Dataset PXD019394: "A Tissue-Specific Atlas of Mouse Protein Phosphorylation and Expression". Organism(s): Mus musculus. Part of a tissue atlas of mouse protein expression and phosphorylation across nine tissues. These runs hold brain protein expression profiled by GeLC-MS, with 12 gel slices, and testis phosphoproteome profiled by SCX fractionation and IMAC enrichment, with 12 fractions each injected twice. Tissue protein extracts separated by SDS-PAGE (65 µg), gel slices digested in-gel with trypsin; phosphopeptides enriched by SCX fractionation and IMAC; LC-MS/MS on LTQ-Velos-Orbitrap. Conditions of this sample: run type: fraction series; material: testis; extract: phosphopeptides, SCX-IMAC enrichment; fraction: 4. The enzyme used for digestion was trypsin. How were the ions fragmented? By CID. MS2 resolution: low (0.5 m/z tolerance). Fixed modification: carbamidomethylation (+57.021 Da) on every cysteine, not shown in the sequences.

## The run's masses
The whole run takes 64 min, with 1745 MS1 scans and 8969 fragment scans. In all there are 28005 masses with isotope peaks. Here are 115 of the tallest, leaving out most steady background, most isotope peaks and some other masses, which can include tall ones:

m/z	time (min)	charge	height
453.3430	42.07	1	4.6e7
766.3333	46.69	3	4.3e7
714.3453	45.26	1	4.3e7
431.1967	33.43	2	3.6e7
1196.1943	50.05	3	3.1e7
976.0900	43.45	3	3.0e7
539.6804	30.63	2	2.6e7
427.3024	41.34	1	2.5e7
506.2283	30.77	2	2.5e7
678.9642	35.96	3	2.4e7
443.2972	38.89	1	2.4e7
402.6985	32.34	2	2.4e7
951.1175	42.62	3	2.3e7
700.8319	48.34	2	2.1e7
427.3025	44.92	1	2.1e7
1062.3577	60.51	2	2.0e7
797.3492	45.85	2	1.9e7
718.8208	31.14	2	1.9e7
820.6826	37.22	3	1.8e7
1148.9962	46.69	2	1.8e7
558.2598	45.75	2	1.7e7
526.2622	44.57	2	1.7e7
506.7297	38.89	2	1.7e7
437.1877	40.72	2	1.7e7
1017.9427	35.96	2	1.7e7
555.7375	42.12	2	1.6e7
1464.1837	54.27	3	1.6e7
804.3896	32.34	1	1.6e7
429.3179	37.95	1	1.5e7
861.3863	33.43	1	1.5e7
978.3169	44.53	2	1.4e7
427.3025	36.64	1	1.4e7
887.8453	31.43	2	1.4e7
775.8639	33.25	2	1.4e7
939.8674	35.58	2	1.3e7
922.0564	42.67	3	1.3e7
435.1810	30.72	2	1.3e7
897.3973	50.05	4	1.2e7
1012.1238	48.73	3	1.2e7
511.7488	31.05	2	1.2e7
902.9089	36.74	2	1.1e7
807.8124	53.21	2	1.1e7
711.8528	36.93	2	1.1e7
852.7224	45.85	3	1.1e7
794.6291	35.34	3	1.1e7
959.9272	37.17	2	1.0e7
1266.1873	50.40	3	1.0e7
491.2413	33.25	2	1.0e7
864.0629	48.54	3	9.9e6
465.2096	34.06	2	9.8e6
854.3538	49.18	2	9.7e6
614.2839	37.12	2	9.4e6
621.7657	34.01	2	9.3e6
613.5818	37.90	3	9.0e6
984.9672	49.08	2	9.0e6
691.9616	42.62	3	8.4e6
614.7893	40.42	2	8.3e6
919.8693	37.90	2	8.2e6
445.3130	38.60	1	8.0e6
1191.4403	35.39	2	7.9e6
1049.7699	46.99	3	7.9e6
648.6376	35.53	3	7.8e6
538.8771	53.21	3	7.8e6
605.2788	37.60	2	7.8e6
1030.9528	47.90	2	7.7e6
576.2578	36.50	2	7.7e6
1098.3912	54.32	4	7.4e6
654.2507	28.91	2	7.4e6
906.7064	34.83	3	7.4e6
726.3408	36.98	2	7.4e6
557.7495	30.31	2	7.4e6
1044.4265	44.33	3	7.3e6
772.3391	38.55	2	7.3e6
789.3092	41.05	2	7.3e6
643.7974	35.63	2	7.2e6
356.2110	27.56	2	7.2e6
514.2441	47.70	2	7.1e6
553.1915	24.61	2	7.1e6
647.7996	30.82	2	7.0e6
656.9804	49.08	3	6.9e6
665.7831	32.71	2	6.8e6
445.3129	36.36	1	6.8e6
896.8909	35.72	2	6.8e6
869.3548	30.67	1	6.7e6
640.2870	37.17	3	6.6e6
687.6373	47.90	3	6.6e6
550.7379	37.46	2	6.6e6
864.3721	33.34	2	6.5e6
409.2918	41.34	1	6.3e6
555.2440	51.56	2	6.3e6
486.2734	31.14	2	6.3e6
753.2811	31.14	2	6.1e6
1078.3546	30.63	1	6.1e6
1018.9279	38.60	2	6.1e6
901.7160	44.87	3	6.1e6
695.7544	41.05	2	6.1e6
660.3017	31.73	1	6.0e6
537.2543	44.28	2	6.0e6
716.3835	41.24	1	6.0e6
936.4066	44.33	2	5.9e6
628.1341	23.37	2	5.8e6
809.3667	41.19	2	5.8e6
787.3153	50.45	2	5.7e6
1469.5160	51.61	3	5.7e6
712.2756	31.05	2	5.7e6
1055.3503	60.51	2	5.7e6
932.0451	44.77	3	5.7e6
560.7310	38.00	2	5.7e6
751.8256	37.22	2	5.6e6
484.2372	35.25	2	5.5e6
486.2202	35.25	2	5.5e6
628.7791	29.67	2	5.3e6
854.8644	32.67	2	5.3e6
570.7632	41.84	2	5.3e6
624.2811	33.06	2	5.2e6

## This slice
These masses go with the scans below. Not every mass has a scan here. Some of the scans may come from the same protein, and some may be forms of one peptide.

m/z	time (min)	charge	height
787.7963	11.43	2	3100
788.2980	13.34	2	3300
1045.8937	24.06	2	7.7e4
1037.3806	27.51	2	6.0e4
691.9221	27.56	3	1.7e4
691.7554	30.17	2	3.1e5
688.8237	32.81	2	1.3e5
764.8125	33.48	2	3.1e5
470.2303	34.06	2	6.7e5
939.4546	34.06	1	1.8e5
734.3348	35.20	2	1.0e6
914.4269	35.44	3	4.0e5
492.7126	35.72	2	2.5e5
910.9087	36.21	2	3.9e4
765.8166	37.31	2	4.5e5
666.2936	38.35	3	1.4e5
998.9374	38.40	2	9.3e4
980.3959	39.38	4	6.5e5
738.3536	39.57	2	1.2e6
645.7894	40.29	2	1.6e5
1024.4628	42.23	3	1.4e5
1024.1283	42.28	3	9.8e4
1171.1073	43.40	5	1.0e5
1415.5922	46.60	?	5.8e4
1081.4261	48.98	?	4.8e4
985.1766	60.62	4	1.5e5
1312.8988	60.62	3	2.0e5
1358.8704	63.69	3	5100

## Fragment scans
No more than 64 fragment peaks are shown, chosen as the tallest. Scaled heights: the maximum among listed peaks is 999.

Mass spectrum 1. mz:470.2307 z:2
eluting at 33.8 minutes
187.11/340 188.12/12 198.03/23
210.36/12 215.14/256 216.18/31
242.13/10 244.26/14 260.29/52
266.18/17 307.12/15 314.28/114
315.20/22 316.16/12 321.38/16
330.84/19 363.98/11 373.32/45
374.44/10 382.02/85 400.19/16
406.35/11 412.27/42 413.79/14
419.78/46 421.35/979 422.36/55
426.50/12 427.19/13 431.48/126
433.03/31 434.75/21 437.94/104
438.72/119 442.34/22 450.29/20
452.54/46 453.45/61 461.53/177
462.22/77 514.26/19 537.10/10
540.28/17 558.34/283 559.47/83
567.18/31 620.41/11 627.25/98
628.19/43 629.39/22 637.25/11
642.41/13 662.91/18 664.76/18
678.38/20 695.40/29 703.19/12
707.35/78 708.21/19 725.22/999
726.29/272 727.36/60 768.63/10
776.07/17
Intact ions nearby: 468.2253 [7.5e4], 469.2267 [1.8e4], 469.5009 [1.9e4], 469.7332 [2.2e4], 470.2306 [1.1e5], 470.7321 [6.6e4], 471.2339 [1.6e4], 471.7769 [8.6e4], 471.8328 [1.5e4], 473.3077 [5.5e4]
Best hit: TLS[+79.9663]PSNLK (confidence 95%)
Peak labels: 725.22 is y6 | 421.35 is precursor-H3PO4^2 | 187.11 is a2 | 558.34 is y5 | 726.29 is y6 iso1 | 215.14 is b2 | 314.28 is y6-H3PO4^2 | 627.25 is y6-H3PO4 | 382.02 is b3 | 559.47 is y5 iso1 | 707.35 is y6-H2O | 260.29 is y2 | 419.78 is y7^2 | 628.19 is y6-H3PO4 iso1 | 695.40 is b7-H3PO4 | 708.21 is y6-H2O iso1

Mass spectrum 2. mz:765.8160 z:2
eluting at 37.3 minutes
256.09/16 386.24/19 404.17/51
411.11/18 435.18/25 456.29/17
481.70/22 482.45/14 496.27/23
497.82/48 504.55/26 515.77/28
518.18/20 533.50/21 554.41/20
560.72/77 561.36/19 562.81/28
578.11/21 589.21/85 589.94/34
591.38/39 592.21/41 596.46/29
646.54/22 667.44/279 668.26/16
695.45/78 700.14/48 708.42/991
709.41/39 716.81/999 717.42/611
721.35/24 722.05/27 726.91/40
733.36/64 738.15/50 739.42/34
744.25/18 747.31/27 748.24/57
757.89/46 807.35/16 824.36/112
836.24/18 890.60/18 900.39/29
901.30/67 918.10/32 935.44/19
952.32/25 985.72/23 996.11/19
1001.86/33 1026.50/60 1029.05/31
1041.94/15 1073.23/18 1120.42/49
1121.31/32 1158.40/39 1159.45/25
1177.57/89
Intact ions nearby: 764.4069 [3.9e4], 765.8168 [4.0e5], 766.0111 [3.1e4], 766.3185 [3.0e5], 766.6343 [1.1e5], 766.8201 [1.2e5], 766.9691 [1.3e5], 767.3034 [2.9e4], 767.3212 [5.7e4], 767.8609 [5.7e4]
Best hit: S[+79.9663]WGPAQEYQEQK (confidence 99%)
Peak labels: 716.81 is precursor-H3PO4^2 | 824.36 is y6 | 1177.57 is y10 | 589.21 is y10^2 | 695.45 is y5 | 560.72 is y9^2 | 901.30 is b8-H3PO4 | 404.17 is y3 | 1120.42 is y9 | 1158.40 is b10-H3PO4 | 1121.31 is y9 iso1 | 411.11 is b3 | 836.24 is b7 | 256.09 is b2-H3PO4

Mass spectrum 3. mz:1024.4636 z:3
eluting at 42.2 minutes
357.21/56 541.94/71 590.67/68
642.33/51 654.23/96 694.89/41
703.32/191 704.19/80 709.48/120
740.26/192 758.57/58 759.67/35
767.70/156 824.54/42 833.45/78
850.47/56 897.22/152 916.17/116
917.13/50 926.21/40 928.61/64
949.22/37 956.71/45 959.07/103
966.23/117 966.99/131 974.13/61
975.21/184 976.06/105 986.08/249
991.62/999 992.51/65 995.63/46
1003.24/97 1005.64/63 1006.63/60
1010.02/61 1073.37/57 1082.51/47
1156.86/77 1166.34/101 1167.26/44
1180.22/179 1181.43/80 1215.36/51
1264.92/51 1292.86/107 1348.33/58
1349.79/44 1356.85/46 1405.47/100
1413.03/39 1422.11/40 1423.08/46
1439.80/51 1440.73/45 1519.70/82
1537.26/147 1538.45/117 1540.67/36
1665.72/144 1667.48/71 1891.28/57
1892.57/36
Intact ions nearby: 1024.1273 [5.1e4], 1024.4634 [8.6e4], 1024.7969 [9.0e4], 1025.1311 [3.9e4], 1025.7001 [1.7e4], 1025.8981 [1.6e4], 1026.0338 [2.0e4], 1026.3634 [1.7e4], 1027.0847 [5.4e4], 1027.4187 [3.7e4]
Best hit: NLEEGGSMRVS[+79.9663]PSIQPQPQSQPTS[+79.9663]LSR picked at isotope +1 (confidence 35%); else NLEEGGSMRVS[+79.9663]PSIQPQPQSQPTSLS[+79.9663]R picked at isotope +1 (confidence 35%); else NLEEGGSMRVS[+79.9663]PSIQPQPQSQPT[+79.9663]SLSR picked at isotope +1 (confidence 15%)
These differ only in where the modification sits.
Peak labels (top candidate): 991.62 is precursor-H3PO4^3 | 986.08 is y26^3 or b18-NH3^2 | 740.26 is y6 | 703.32 is y12^2 | 1180.22 is y10 | 767.70 is y13^2 | 897.22 is b17-H3PO4^2 | 1665.72 is b15 | 916.17 is y16^2 | 1292.86 is y23^2 | 1166.34 is b21^2 | 1405.47 is y12 | 654.23 is y12-H3PO4^2 | 1156.86 is b21-H2O^2 | 590.67 is y10^2 | 974.13 is b9 | 1073.37 is b10 | 642.33 is y6-H3PO4 | 1215.36 is y22-H3PO4^2 | 1082.51 is y10-H3PO4 | 1422.11 is y25^2 | 1413.03 is y25-H2O^2

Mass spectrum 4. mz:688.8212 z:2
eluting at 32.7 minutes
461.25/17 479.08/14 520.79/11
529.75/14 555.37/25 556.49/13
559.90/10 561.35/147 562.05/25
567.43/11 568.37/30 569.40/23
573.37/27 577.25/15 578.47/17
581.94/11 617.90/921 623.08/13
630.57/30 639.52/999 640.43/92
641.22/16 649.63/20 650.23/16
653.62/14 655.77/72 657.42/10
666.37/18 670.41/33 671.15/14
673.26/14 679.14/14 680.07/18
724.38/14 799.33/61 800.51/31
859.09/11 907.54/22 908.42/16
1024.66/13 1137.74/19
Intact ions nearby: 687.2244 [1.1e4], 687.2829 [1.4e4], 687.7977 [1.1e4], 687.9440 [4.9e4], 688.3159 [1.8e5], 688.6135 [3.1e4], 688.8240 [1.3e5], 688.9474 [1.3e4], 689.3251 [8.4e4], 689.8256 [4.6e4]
Best hit: AAPPACSS[+79.9663]PVLAR (confidence 65%); else AAPPACS[+79.9663]SPVLAR (confidence 5%)
These differ only in where the modification sits.
Peak labels (top candidate): 639.52 is precursor-H3PO4^2 | 617.90 is y11^2 | 568.37 is b6 | 555.37 is y5 | 724.38 is b8-H3PO4

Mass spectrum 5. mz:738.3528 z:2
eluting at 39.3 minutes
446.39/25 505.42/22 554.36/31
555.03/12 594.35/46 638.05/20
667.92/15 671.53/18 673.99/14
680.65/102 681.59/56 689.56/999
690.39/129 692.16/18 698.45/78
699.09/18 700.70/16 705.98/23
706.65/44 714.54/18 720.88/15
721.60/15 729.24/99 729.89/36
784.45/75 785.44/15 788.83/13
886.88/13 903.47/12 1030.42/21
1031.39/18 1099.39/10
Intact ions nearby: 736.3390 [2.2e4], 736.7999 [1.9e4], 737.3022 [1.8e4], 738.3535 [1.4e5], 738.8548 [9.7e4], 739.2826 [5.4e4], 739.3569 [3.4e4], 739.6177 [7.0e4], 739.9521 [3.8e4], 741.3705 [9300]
Best hit: [-17.0265]-QQERS[+79.9663]PLQSLAR (confidence 90%)
Peak labels: 689.56 is precursor-H3PO4^2 | 729.24 is precursor-H2O^2 | 784.45 is y7 | 594.35 is b5-H3PO4 | 554.36 is y9^2 | 446.39 is y4 | 505.42 is y9-H3PO4^2 | 1030.42 is b8 | 785.44 is y7 iso1

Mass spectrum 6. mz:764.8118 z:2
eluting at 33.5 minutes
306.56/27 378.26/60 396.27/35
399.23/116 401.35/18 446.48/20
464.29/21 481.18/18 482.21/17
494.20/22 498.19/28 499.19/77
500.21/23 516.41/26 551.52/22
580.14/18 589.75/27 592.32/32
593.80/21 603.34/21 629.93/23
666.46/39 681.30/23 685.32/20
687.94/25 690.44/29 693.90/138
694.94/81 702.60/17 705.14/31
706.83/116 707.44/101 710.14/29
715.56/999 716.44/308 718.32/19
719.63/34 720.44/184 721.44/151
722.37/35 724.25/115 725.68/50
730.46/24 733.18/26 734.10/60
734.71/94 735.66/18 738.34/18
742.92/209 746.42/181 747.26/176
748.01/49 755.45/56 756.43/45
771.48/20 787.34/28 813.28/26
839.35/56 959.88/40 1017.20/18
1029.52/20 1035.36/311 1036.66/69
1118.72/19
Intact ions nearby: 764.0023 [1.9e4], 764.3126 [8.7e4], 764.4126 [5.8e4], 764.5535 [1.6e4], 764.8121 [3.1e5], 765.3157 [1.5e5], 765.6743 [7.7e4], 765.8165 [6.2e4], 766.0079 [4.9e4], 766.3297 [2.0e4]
Best hit: GPS[+79.9663]ATPVDCSLCGK (confidence 50%); else GPSAT[+79.9663]PVDCSLCGK (confidence 40%)
These differ only in where the modification sits.
Peak labels (top candidate): 715.56 is precursor-H3PO4^2 | 1035.36 is y9 | 724.25 is y6 | 707.44 is b8-H3PO4 | 839.35 is y7 | 396.27 is b5-H3PO4 | 592.32 is b7-H3PO4 | 787.34 is b8-H2O | 494.20 is b5

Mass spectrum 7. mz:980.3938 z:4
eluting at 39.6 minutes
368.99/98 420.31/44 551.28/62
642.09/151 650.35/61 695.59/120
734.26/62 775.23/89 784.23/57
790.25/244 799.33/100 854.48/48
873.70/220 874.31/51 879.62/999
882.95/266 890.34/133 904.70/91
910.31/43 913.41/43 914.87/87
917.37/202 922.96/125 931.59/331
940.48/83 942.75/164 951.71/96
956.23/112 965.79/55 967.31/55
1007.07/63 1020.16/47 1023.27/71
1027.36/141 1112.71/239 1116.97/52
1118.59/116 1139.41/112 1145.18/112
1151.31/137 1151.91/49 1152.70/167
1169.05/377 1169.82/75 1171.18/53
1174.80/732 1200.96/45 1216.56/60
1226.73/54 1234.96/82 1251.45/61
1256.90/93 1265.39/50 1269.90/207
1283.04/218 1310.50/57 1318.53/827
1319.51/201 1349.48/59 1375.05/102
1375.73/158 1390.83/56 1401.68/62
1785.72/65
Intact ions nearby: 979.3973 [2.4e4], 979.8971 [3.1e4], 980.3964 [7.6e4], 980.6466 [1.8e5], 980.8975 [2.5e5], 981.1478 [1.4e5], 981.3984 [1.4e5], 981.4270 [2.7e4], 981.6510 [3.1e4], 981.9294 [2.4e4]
Best hit: [-17.0265]-QADVADQQTTELPAENGET[+79.9663]ENQS[+79.9663]PASEEEKEAKSD (confidence 45%); else [-17.0265]-QADVADQQTTELPAENGETENQS[+79.9663]PAS[+79.9663]EEEKEAKSD (confidence 20%); else [-17.0265]-QADVADQQTTELPAENGETENQS[+79.9663]PASEEEKEAKS[+79.9663]D (confidence 15%)
These differ only in where the modification sits.
Peak labels (top candidate): 879.62 is y23^3 | 1318.53 is y23^2 | 1174.80 is y31^3 | 1169.05 is y31-H2O^3 | 1112.71 is y19^2 or y29^3 | 917.37 is y8-H2O or y24^3 | 1027.36 is y27^3 | 1151.31 is y10 or y30^3 | 956.23 is precursor-H3PO4^4 | 1375.05 is y24^2 | 940.48 is b9 | 1785.72 is b32^2 | 1251.45 is b23-H3PO4^2 | 1390.83 is y25-H3PO4^2 | 1020.16 is y17^2 | 1200.96 is b33-H3PO4^3 | 420.31 is y4

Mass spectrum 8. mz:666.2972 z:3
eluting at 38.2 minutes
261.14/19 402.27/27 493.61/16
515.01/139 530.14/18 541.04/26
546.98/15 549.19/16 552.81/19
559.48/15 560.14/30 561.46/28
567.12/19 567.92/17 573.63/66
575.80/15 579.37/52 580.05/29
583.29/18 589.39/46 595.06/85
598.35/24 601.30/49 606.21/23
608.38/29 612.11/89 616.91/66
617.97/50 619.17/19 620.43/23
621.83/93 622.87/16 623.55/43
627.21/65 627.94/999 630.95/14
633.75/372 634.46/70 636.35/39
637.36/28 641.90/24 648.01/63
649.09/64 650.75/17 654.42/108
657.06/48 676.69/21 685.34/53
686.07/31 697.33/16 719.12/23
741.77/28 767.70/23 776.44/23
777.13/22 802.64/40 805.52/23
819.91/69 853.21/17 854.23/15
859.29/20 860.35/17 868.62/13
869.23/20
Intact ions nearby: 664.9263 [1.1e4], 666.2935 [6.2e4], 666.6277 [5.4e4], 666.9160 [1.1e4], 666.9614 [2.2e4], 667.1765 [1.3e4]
Best hit: YPSS[+79.9663]ISSS[+79.9663]PQKDLTQAK (confidence 45%); else YPS[+79.9663]SISSS[+79.9663]PQKDLTQAK (confidence 30%); else YPSS[+79.9663]ISSSPQKDLT[+79.9663]QAK (confidence 5%)
These differ only in where the modification sits.
Peak labels (top candidate): 627.94 is b5 | 633.75 is precursor-H3PO4^3 | 515.01 is b4 | 612.11 is y16^3 | 819.91 is y15-H3PO4^2 | 685.34 is y12^2 | 636.35 is y12-H3PO4^2 | 560.14 is y5 | 741.77 is y13^2 | 641.90 is y11^2 | 719.12 is b12^2 | 777.13 is b14-H3PO4^2

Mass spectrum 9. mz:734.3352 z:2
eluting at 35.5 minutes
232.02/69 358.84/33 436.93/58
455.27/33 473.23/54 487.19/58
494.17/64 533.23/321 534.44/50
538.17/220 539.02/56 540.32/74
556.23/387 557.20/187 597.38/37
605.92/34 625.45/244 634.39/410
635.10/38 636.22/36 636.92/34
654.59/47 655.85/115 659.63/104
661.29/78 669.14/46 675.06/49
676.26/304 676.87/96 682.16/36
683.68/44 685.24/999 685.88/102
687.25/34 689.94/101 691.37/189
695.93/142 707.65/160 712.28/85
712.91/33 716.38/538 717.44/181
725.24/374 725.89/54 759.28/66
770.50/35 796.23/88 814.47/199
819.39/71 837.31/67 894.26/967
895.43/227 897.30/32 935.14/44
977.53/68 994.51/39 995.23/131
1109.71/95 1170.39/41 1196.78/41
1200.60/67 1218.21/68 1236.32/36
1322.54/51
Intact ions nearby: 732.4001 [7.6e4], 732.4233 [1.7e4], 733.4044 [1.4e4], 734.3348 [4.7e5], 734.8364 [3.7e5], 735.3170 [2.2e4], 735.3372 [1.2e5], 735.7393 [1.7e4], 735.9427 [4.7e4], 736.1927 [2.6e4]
Best hit: TVGTNT[+79.9663]PPSPGFGR (confidence 98%)
Peak labels: 685.24 is precursor-H3PO4^2 | 634.39 is y12^2 | 556.23 is b6-H3PO4 | 725.24 is precursor-H2O^2 | 533.23 is y5 | 625.45 is y12-H2O^2 | 814.47 is y8 | 557.20 is b6-H3PO4 iso1 | 995.23 is y9 | 1109.71 is y10 | 232.02 is y2 | 977.53 is y9-H2O | 837.31 is b9-H3PO4 | 473.23 is b5 | 605.92 is y11^2 | 455.27 is b5-H2O

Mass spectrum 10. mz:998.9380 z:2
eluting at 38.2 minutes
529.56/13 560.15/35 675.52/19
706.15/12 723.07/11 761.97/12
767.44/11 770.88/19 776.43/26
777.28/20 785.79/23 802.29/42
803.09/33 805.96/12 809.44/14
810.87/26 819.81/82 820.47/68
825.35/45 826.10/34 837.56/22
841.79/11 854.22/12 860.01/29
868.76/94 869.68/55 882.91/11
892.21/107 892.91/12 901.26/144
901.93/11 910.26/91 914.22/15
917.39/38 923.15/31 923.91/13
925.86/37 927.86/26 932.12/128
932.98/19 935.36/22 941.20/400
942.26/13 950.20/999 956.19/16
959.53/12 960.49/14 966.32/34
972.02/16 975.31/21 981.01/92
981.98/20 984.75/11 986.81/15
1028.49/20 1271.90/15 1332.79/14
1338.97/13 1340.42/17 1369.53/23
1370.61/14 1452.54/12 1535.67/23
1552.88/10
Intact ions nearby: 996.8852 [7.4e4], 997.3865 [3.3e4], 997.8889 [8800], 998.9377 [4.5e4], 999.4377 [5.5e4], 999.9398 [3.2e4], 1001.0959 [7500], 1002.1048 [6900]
Best hit: YPSS[+79.9663]ISSS[+79.9663]PQKDLTQAK (confidence 70%); else YPSS[+79.9663]ISS[+79.9663]SPQKDLTQAK (confidence 5%); else YPSSISS[+79.9663]S[+79.9663]PQKDLTQAK (confidence 5%)
These differ only in where the modification sits.
Peak labels (top candidate): 950.20 is precursor-H3PO4^2 | 941.20 is a8 | 868.76 is y15^2 | 819.81 is y15-H3PO4^2 | 825.35 is y14^2 | 802.29 is b7 | 925.86 is b16^2 | 560.15 is y5 | 776.43 is y14-H3PO4^2 | 1369.53 is y12 | 1370.61 is y12 iso1 | 1452.54 is b13-H3PO4

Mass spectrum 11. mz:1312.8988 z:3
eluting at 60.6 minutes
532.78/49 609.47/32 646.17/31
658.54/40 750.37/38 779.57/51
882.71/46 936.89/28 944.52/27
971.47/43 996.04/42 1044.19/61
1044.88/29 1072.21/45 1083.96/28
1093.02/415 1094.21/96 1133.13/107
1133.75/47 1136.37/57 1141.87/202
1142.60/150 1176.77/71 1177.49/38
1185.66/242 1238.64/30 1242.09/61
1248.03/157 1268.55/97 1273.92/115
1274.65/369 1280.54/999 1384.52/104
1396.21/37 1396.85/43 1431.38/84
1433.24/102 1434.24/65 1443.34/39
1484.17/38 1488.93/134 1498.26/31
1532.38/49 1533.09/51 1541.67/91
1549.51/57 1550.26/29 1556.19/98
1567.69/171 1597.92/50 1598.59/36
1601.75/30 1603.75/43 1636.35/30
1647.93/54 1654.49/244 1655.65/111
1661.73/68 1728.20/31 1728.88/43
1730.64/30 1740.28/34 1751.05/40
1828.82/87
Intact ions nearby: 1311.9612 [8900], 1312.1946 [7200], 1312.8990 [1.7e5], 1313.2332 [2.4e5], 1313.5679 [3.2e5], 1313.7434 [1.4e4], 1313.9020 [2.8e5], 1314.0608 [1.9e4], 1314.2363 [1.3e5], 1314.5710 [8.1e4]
Best hit: GPLLFSGALSEGQFYSPPESFAGS[+79.9663]DNES[+79.9663]DEEVTGKK (confidence 30%); else GPLLFSGALSEGQFYSPPESFAGS[+79.9663]DNESDEEVT[+79.9663]GKK (confidence 20%); else GPLLFSGALSEGQFYSPPES[+79.9663]FAGSDNES[+79.9663]DEEVTGKK (confidence 10%); else GPLLFSGALSEGQFYSPPESFAGSDNES[+79.9663]DEEVT[+79.9663]GKK (confidence 10%)
These differ only in where the modification sits.
Peak labels (top candidate): 1280.54 is precursor-H3PO4^3 | 1093.02 is y20-H3PO4^2 or y19^2 | 1654.49 is y14 | 1185.66 is y21^2 | 1141.87 is y20^2 or b22^2 | 1567.69 is b15 | 1488.93 is y26-H2O^2 or y26-NH3^2 | 1655.65 is y14 iso1 | 1133.13 is b22-H2O^2 or y20-H2O^2 | 1384.52 is b27-H3PO4^2 or y25-H3PO4^2 | 1433.24 is b27^2 or y25^2 | 1661.73 is y30^2 | 1136.37 is y21-H3PO4^2 | 996.04 is y18-H3PO4^2 | 750.37 is y13-H3PO4^2 | 609.47 is y11-H3PO4^2

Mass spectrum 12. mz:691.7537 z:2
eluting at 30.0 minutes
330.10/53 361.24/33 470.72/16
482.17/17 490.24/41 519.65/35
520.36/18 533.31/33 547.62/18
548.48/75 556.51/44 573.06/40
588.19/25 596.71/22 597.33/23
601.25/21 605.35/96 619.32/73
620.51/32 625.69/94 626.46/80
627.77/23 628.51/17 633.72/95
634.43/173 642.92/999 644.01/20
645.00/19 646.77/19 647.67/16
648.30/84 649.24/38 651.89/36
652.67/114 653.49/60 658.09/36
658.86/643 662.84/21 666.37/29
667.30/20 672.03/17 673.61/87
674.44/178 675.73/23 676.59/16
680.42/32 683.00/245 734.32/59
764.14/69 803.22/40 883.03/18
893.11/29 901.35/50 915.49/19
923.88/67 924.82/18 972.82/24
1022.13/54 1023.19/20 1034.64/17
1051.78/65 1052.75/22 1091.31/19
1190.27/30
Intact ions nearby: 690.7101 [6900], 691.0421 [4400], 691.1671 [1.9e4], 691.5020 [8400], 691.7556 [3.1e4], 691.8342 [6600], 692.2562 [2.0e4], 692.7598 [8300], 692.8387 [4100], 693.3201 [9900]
Best hit: [+42.0106]-MNGHS[+79.9663]DEESVR (confidence 99%)
Peak labels: 642.92 is precursor-H3PO4^2 | 683.00 is precursor-H2O^2 | 605.35 is y10^2 | 619.32 is y5 | 764.14 is b6 | 734.32 is y6 | 1022.13 is b8 | 901.35 is y7 | 490.24 is y4 | 803.22 is y7-H3PO4 | 519.65 is y8^2 | 361.24 is y3 | 620.51 is y5 iso1 | 1190.27 is b10-H2O | 893.11 is b7 | 601.25 is y5-H2O | 1023.19 is b8 iso1 | 1091.31 is b9-H2O | 482.17 is b4

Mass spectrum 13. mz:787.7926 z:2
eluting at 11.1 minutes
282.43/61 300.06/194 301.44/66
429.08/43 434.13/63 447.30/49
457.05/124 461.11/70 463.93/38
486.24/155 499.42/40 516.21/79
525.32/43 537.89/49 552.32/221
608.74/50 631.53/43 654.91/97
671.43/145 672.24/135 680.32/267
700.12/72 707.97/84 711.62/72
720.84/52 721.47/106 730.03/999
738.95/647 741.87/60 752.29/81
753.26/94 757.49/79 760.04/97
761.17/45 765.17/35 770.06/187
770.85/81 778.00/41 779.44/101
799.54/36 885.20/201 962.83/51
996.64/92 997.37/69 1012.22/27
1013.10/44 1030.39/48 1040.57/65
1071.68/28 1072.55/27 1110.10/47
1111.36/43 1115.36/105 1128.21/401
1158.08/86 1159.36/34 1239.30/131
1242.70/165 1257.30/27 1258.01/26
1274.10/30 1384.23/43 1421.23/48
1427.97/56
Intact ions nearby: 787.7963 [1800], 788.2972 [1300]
Best hit: SETEGGESS[+79.9663]DSQGPK (confidence 55%); else SETEGGES[+79.9663]SDSQGPK (confidence 40%)
These differ only in where the modification sits.
Peak labels (top candidate): 738.95 is precursor-H3PO4^2 | 1128.21 is y11 | 885.20 is y8 | 300.06 is b3-H2O | 486.24 is b5-H2O | 516.21 is y5 | 997.37 is y9-NH3 | 447.30 is b4 | 1030.39 is y11-H3PO4 | 1111.36 is y11-NH3 | 1159.36 is y12-H3PO4

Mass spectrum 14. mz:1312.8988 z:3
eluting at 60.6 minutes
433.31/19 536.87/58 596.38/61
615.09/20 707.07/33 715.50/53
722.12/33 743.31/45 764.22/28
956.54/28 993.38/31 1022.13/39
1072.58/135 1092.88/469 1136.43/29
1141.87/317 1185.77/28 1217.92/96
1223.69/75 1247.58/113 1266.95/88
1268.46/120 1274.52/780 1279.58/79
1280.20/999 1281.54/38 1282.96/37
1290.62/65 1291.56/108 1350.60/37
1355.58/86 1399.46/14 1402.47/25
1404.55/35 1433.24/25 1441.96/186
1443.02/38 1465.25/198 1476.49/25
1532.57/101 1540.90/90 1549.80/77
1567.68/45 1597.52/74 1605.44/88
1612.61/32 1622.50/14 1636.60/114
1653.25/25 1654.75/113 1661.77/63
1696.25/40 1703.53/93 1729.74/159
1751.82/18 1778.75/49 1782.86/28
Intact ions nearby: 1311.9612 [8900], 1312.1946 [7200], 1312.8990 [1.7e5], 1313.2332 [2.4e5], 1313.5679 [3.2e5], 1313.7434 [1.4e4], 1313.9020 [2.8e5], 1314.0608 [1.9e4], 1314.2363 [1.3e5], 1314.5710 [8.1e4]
Best hit: GPLLFSGALSEGQFYSPPES[+79.9663]FAGS[+79.9663]DNESDEEVTGKK (confidence 75%); else GPLLFSGALSEGQFYSPPES[+79.9663]FAGSDNES[+79.9663]DEEVTGKK (confidence 10%)
These differ only in where the modification sits.
Peak labels (top candidate): 1280.20 is precursor-H3PO4^3 | 1141.87 is y20^2 | 1729.74 is y32-H3PO4^2 | 1072.58 is b11 | 1636.60 is b16-H2O | 1654.75 is b16 | 1291.56 is y23-H3PO4^2 | 1532.57 is y27-NH3^2 or y27-H2O^2 | 1217.92 is y22-H3PO4^2 or y33-H2O^3 | 1703.53 is b31^2 or b32-H3PO4^2 | 1540.90 is y27^2 | 1266.95 is y22^2 | 1355.58 is y24-H3PO4^2 | 1549.80 is b15-H2O | 1597.52 is y28^2 | 1661.77 is y30^2 | 715.50 is a8 | 1778.75 is y32^2 | 743.31 is b8 | 1567.68 is b15 | 1696.25 is y31-H2O^2 | 1350.60 is y12 | 1612.61 is y30-H3PO4^2 | 1136.43 is y21-H3PO4^2 | 1185.77 is y21^2 | 1782.86 is b34-H3PO4^2 | 1433.24 is y25^2 | 1476.49 is y14-H3PO4 | 433.31 is y4 | 1751.82 is b17

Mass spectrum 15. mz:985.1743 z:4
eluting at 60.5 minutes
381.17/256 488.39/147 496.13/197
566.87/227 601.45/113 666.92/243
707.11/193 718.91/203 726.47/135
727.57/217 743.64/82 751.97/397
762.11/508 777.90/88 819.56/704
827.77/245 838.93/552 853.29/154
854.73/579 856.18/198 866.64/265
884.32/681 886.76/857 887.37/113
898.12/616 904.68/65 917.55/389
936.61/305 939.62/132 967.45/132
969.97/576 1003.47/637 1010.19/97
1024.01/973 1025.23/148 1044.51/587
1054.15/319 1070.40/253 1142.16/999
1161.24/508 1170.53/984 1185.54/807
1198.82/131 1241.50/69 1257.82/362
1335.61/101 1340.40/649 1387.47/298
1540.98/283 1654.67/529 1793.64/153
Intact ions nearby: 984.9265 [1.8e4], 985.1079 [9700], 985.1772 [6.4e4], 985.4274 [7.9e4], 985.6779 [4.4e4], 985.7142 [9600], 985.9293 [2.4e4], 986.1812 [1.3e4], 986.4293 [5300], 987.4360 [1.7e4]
Best hit: GPLLFSGALSEGQFYSPPES[+79.9663]FAGSDNES[+79.9663]DEEVTGKK picked at isotope +1 (confidence 25%); else GPLLFSGALSEGQFYSPPES[+79.9663]FAGSDNESDEEVT[+79.9663]GKK picked at isotope +1 (confidence 25%); else GPLLFSGALSEGQFYSPPES[+79.9663]FAGS[+79.9663]DNESDEEVTGKK picked at isotope +1 (confidence 15%); else GPLLFSGALSEGQFYSPPESFAGS[+79.9663]DNES[+79.9663]DEEVTGKK picked at isotope +1 (confidence 5%)
These differ only in where the modification sits.
Peak labels (top candidate): 1142.16 is y20^2 | 1024.01 is b20-H3PO4^2 | 1185.54 is y21^2 | 1340.40 is y23^2 | 1654.67 is b16 | 762.11 is y20^3 | 1257.82 is b13 | 1540.98 is y27^2 | 381.17 is b4 | 666.92 is y12-H3PO4^2 | 887.37 is y8-H2O | 601.45 is y10^2 | 743.64 is b8

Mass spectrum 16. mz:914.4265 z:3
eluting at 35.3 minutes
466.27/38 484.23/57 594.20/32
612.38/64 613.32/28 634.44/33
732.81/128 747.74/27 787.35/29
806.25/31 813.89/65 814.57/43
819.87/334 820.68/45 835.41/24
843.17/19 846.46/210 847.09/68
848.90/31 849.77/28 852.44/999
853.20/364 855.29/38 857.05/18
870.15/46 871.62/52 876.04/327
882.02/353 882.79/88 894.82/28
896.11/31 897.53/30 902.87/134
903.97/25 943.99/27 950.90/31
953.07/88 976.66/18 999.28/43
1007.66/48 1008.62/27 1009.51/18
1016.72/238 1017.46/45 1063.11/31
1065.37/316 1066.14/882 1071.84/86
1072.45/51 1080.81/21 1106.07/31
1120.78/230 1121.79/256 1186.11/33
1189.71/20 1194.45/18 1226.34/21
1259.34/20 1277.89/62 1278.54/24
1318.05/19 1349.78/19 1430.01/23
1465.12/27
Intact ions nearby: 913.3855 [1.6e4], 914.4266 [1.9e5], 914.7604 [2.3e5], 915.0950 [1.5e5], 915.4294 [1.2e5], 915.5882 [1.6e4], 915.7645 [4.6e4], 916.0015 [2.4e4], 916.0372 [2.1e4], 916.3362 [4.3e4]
Best hit: VSPSIQPQPQSQPTS[+79.9663]LSRNTSVS[+79.9663]R (confidence 15%); else VSPSIQPQPQSQPTS[+79.9663]LSRNTS[+79.9663]VSR (confidence 15%); else VSPSIQPQPQSQPTSLS[+79.9663]RNTSVS[+79.9663]R (confidence 15%); else VSPSIQPQPQSQPTSLS[+79.9663]RNTS[+79.9663]VSR (confidence 10%)
These differ only in where the modification sits.
Peak labels (top candidate): 852.44 is y22^3 | 882.02 is precursor-H3PO4^3 | 1065.37 is y18^2 | 1016.72 is y18-H3PO4^2 or y17^2 | 1120.78 is y19-H2O^2 | 846.46 is y22-H2O^3 | 732.81 is y12^2 | 953.07 is y16^2 | 612.38 is b6 | 484.23 is b5 | 466.27 is b5-H2O | 1186.11 is y20^2 | 950.90 is b18-H3PO4^2 | 613.32 is b6 iso1 | 1080.81 is y19-H3PO4^2

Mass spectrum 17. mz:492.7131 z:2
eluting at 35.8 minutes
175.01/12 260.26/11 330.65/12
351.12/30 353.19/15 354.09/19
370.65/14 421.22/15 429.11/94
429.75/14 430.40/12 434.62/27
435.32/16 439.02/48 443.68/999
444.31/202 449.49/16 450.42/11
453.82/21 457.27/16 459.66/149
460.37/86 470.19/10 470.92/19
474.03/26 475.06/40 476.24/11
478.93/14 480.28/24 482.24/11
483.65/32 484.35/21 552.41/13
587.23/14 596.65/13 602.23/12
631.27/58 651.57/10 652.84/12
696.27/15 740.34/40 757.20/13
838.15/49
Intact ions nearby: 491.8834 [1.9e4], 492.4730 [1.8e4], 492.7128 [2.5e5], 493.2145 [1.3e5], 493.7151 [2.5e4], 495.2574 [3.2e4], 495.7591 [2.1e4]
Best hit: S[+79.9663]WDQQIK (confidence 40%)
Peak labels: 443.68 is precursor-H3PO4^2 | 631.27 is y5 | 838.15 is b6 | 740.34 is b6-H3PO4 | 483.65 is precursor-H2O^2

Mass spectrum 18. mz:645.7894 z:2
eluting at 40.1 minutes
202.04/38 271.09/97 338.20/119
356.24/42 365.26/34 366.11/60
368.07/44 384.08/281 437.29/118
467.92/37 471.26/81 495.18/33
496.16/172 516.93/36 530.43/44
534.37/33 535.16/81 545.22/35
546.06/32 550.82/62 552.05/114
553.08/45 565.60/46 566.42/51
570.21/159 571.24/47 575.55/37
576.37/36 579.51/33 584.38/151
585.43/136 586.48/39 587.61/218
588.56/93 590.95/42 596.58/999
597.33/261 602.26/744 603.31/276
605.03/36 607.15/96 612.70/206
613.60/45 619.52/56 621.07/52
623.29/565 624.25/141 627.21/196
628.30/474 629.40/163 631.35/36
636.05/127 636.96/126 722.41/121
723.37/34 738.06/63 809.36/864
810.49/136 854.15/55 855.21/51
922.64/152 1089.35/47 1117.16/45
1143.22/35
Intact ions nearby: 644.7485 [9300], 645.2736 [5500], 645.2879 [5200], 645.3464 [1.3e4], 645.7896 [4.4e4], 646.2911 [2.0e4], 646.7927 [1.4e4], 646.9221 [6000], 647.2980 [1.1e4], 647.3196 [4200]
Best hit: SNS[+79.9663]ISVGEVYR (confidence 99%)
Peak labels: 596.58 is precursor-H3PO4^2 | 809.36 is y7 | 602.26 is y10^2 | 623.29 is y5 | 384.08 is b4-H3PO4 | 627.21 is b7-H3PO4 | 570.21 is b6-H3PO4 | 922.64 is y8 | 624.25 is y5 iso1 | 810.49 is y7 iso1 | 722.41 is y6 | 338.20 is y2 | 437.29 is y3 | 271.09 is b3-H3PO4 | 471.26 is b5-H3PO4 | 566.42 is y4 | 571.24 is b6-H3PO4 iso1 | 202.04 is b2 | 723.37 is y6 iso1

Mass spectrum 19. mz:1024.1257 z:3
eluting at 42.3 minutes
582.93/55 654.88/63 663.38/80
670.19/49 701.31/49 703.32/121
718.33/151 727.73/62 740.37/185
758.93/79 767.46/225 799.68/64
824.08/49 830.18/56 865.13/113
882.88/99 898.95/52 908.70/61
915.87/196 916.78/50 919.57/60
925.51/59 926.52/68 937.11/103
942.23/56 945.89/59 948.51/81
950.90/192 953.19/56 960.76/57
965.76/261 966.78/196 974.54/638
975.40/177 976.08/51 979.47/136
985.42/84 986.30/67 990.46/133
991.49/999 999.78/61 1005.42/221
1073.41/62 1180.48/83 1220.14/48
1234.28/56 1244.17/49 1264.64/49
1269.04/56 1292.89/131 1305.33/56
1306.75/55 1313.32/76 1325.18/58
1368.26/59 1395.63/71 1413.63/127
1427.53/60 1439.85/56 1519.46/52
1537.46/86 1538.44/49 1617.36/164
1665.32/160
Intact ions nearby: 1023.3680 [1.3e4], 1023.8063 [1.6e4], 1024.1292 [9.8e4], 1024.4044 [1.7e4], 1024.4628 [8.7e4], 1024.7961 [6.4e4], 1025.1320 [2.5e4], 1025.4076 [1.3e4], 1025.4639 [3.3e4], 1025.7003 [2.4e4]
Best hit: NLEEGGSMRVS[+79.9663]PSIQPQPQSQPTSLS[+79.9663]R (confidence 35%); else NLEEGGSMRVS[+79.9663]PSIQPQPQSQPTS[+79.9663]LSR (confidence 30%); else NLEEGGSMRVS[+79.9663]PSIQPQPQSQPT[+79.9663]SLSR (confidence 20%)
These differ only in where the modification sits.
Peak labels (top candidate): 991.49 is precursor-H3PO4^3 | 974.54 is b9 | 767.46 is y13^2 | 915.87 is y16^2 | 950.90 is y17-H3PO4^2 | 740.37 is y6 | 975.40 is b9 iso1 | 718.33 is y13-H3PO4^2 | 990.46 is y17-H2O^2 | 1292.89 is y23^2 | 703.32 is y12^2 | 937.11 is b17-H2O^2 | 1537.46 is b14 | 985.42 is y9-H3PO4 or b18-H2O^2 | 1180.48 is y10 | 948.51 is y25^3 | 1073.41 is b10 | 1538.44 is b14 iso1 | 824.08 is y14^2 | 670.19 is b7-NH3 | 1244.17 is y23-H3PO4^2 | 1264.64 is y22^2

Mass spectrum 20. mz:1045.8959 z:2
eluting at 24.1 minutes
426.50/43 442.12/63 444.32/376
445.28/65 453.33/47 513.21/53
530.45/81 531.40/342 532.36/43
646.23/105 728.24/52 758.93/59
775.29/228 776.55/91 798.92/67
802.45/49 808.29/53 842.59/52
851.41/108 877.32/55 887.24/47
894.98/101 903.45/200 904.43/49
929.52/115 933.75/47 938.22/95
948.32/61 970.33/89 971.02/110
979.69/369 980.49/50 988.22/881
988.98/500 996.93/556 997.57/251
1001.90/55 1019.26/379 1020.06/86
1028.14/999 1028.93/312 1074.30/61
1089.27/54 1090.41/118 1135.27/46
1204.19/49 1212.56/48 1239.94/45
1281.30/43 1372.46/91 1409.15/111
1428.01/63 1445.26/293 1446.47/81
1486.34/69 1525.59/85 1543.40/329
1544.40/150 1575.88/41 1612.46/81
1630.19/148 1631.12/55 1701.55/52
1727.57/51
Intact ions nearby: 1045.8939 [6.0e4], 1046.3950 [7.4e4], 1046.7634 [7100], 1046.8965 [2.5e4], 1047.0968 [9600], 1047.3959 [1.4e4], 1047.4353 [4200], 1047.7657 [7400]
Best hit: QSSSSAGDS[+79.9663]DGEQEDSPATR (confidence 90%); else QSSSS[+79.9663]AGDSDGEQEDSPATR (confidence 5%)
These differ only in where the modification sits.
Peak labels (top candidate): 996.93 is precursor-H3PO4^2 | 444.32 is y4 | 531.40 is y5 | 1543.40 is y14 | 1445.26 is b14 | 775.29 is y7 | 903.45 is y8 | 1544.40 is y14 iso1 | 1090.41 is b12-H3PO4 | 929.52 is y18-H2O^2 | 851.41 is y16^2 | 646.23 is y6 | 894.98 is y17^2 | 938.22 is y18^2 | 1525.59 is y14-H2O | 1486.34 is y13 | 798.92 is y15-H2O^2 | 445.28 is y4 iso1 | 758.93 is y15-H3PO4^2 | 1089.27 is y10 | 513.21 is y5-H2O | 1701.55 is y16 | 1727.57 is b17-NH3 | 802.45 is y16-H3PO4^2 | 887.24 is b9 | 532.36 is y5 iso1

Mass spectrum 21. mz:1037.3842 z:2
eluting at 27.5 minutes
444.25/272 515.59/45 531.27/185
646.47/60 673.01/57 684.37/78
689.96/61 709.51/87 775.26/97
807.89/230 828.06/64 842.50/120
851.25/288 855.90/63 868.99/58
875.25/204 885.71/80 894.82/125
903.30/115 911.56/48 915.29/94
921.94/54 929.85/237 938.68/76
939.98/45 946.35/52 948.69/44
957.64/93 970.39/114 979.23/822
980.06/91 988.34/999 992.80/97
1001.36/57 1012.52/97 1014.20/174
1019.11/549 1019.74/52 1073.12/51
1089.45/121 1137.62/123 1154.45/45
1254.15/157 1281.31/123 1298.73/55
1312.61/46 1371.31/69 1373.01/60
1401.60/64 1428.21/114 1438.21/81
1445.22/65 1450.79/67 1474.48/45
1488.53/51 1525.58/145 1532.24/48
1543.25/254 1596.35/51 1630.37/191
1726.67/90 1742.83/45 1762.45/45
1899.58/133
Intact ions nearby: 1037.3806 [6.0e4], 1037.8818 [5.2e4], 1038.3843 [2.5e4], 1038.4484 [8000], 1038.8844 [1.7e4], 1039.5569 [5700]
Relative to scan 20, the neutral mass is about 17.02 Da lighter. Shared peaks include scan 20's y4, y5, y6, y7, y8, y10, y16^2 and y17^2. Shifted by that mass: scan 20's b14 to 1428.21.
Best hit: [-17.0265]-QSSSSAGDS[+79.9663]DGEQEDSPATR (confidence 85%); else [-17.0265]-QSSSS[+79.9663]AGDSDGEQEDSPATR (confidence 10%)
These differ only in where the modification sits.
Peak labels (top candidate): 988.34 is precursor-H3PO4^2 | 851.25 is y16^2 | 444.25 is y4 | 1543.25 is b15 or y14 | 807.89 is y15^2 | 1630.37 is b16 | 531.27 is y5 | 1014.20 is a11 or y9-H2O | 1525.58 is y14-H2O or b15-H2O | 1899.58 is b19 | 894.82 is y17^2 | 1281.31 is b13-H2O | 1089.45 is y10 | 903.30 is y8 | 1428.21 is b14 | 775.26 is y7 | 885.71 is y17-H2O^2 | 1371.31 is y12 | 1445.22 is b15-H3PO4 | 646.47 is y6 | 1073.12 is b12-H3PO4 | 1596.35 is y15-H2O | 1532.24 is b16-H3PO4

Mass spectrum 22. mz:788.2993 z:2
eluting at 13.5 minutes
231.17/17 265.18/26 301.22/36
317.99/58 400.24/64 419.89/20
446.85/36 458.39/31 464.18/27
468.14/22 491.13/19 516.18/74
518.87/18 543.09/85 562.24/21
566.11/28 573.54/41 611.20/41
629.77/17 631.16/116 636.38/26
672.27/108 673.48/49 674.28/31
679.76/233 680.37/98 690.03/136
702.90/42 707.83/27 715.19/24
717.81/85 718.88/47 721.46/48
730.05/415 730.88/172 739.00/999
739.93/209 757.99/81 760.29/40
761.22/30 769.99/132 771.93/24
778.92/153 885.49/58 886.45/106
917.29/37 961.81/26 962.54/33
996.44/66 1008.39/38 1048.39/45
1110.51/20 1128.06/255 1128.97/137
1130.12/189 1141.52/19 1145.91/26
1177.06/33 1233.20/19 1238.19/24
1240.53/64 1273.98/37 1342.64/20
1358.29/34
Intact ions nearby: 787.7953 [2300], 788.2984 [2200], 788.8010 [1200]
Best hit: SETEGGESS[+79.9663]DSQGPK picked at isotope +1 (confidence 60%); else SETEGGES[+79.9663]SDSQGPK picked at isotope +1 (confidence 30%)
These differ only in where the modification sits.
Peak labels (top candidate): 739.00 is precursor-H3PO4^2 | 1128.06 is y11 or b11-H2O | 679.76 is y13^2 | 778.92 is precursor-H2O^2 | 690.03 is b7 | 631.16 is y6 | 672.27 is b7-H2O | 543.09 is b6-H2O | 516.18 is y5 | 317.99 is b3 | 1048.39 is b11-H3PO4 | 301.22 is y3 | 1358.29 is y13 | 1233.20 is b13-H3PO4

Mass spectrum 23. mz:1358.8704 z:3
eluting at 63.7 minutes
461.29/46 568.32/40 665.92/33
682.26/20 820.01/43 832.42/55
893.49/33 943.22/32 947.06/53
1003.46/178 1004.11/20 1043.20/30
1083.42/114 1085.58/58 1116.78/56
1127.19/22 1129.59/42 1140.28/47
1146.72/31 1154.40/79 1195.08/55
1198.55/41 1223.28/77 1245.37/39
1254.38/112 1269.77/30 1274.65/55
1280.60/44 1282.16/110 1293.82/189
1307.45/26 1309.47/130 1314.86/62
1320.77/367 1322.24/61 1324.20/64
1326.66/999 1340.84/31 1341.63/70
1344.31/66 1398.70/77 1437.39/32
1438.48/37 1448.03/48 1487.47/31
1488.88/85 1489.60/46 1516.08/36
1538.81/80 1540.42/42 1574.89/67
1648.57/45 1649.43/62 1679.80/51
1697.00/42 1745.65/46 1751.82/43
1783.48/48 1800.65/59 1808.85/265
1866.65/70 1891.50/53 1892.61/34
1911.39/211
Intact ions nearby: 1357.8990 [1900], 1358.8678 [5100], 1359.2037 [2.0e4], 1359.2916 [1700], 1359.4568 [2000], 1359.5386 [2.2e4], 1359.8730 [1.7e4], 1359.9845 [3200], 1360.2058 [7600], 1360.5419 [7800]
Best hit: SKQDPYIDS[+79.9663]LS[+79.9663]GSEDEASNPFCFWAGENTNDMFR (confidence 20%); else SKQDPYIDS[+79.9663]LSGS[+79.9663]EDEASNPFCFWAGENTNDMFR (confidence 20%); else SKQDPYIDS[+79.9663]LSGSEDEAS[+79.9663]NPFCFWAGENTNDMFR (confidence 15%); else SKQDPYIDSLS[+79.9663]GS[+79.9663]EDEASNPFCFWAGENTNDMFR (confidence 15%)
These differ only in where the modification sits.
Peak labels (top candidate): 1326.66 is precursor-H3PO4^3 | 1808.85 is y30^2 | 1911.39 is b16 | 1003.46 is y16^2 | 1083.42 is y9 | 1154.40 is y10 | 832.42 is b7 | 1129.59 is b10-H3PO4 | 1540.42 is b27-H3PO4^2 | 568.32 is y4 | 1245.37 is b22-H3PO4^2 | 943.22 is b17-H3PO4^2 | 682.26 is y5

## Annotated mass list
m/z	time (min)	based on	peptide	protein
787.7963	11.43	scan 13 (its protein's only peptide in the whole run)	SETEGGESS[+79.9663]DSQGPK (site uncertain)	Ddx4 (rests on one peptide)
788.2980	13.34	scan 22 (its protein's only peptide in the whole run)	SETEGGESS[+79.9663]DSQGPK picked at isotope +1 (site uncertain)	Ddx4 (rests on one peptide)
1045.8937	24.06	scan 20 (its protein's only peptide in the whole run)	QSSSSAGDS[+79.9663]DGEQEDSPATR (site uncertain)	Naa38 (rests on one peptide)
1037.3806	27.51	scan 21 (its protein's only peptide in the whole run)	[-17.0265]-QSSSSAGDS[+79.9663]DGEQEDSPATR (site uncertain)	Naa38 (rests on one peptide)
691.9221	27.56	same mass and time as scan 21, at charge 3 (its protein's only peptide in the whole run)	[-17.0265]-QSSSSAGDS[+79.9663]DGEQEDSPATR (site uncertain)	Naa38 (rests on one peptide)
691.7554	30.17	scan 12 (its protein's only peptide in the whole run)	[+42.0106]-MNGHS[+79.9663]DEESVR	Chd1 (rests on one peptide)
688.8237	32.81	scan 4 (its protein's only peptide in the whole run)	AAPPACSS[+79.9663]PVLAR (uncertain)	Znf518a, if the peptide is right (rests on one peptide)
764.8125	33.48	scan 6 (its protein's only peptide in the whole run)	GPS[+79.9663]ATPVDCSLCGK (site uncertain)	Spdya (rests on one peptide)
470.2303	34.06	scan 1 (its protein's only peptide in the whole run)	TLS[+79.9663]PSNLK	Map7 (rests on one peptide)
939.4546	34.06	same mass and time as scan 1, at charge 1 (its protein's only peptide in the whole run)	TLS[+79.9663]PSNLK	Map7 (rests on one peptide)
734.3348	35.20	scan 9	TVGTNT[+79.9663]PPSPGFGR	Tns1
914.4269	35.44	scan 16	VSPSIQPQPQSQPTS[+79.9663]LSRNTSVS[+79.9663]R (only a guess)	Tns1, if the peptide is right
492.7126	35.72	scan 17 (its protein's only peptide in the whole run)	S[+79.9663]WDQQIK (only a guess)	Slbp, if the peptide is right (rests on one peptide)
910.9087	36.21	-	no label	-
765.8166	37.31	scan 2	S[+79.9663]WGPAQEYQEQK	Carmil1
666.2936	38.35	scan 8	YPSS[+79.9663]ISSS[+79.9663]PQKDLTQAK (only a guess)	Ubap2l, if the peptide is right
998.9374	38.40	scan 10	YPSS[+79.9663]ISSS[+79.9663]PQKDLTQAK (site uncertain)	Ubap2l
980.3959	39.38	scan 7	[-17.0265]-QADVADQQTTELPAENGET[+79.9663]ENQS[+79.9663]PASEEEKEAKSD (site uncertain)	Hmgn1
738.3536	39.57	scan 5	[-17.0265]-QQERS[+79.9663]PLQSLAR	Tns1
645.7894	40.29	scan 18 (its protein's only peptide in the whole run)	SNS[+79.9663]ISVGEVYR	Lrrk2 (rests on one peptide)
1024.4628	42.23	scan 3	NLEEGGSMRVS[+79.9663]PSIQPQPQSQPTS[+79.9663]LSR picked at isotope +1 (site uncertain)	Tns1
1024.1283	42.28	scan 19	NLEEGGSMRVS[+79.9663]PSIQPQPQSQPTSLS[+79.9663]R (site uncertain)	Tns1
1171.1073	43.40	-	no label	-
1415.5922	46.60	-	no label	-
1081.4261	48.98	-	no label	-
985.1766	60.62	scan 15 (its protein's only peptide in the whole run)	GPLLFSGALSEGQFYSPPES[+79.9663]FAGSDNES[+79.9663]DEEVTGKK picked at isotope +1 (only a guess)	Stard3, if the peptide is right (rests on one peptide)
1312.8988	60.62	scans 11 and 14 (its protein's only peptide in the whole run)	GPLLFSGALSEGQFYSPPES[+79.9663]FAGS[+79.9663]DNESDEEVTGKK (site uncertain)	Stard3 (rests on one peptide)
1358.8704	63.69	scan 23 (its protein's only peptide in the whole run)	SKQDPYIDS[+79.9663]LS[+79.9663]GSEDEASNPFCFWAGENTNDMFR (only a guess)	Gprasp2, if the peptide is right (rests on one peptide)

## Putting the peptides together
- Scans 3, 5, 9 and 19: 3 peptides of Tensin-1 (Tns1, E9Q0S6). These scans cover residues 144-170, 832-843 and 1338-1351 of its 1888 residues. Scan 16 may belong here too.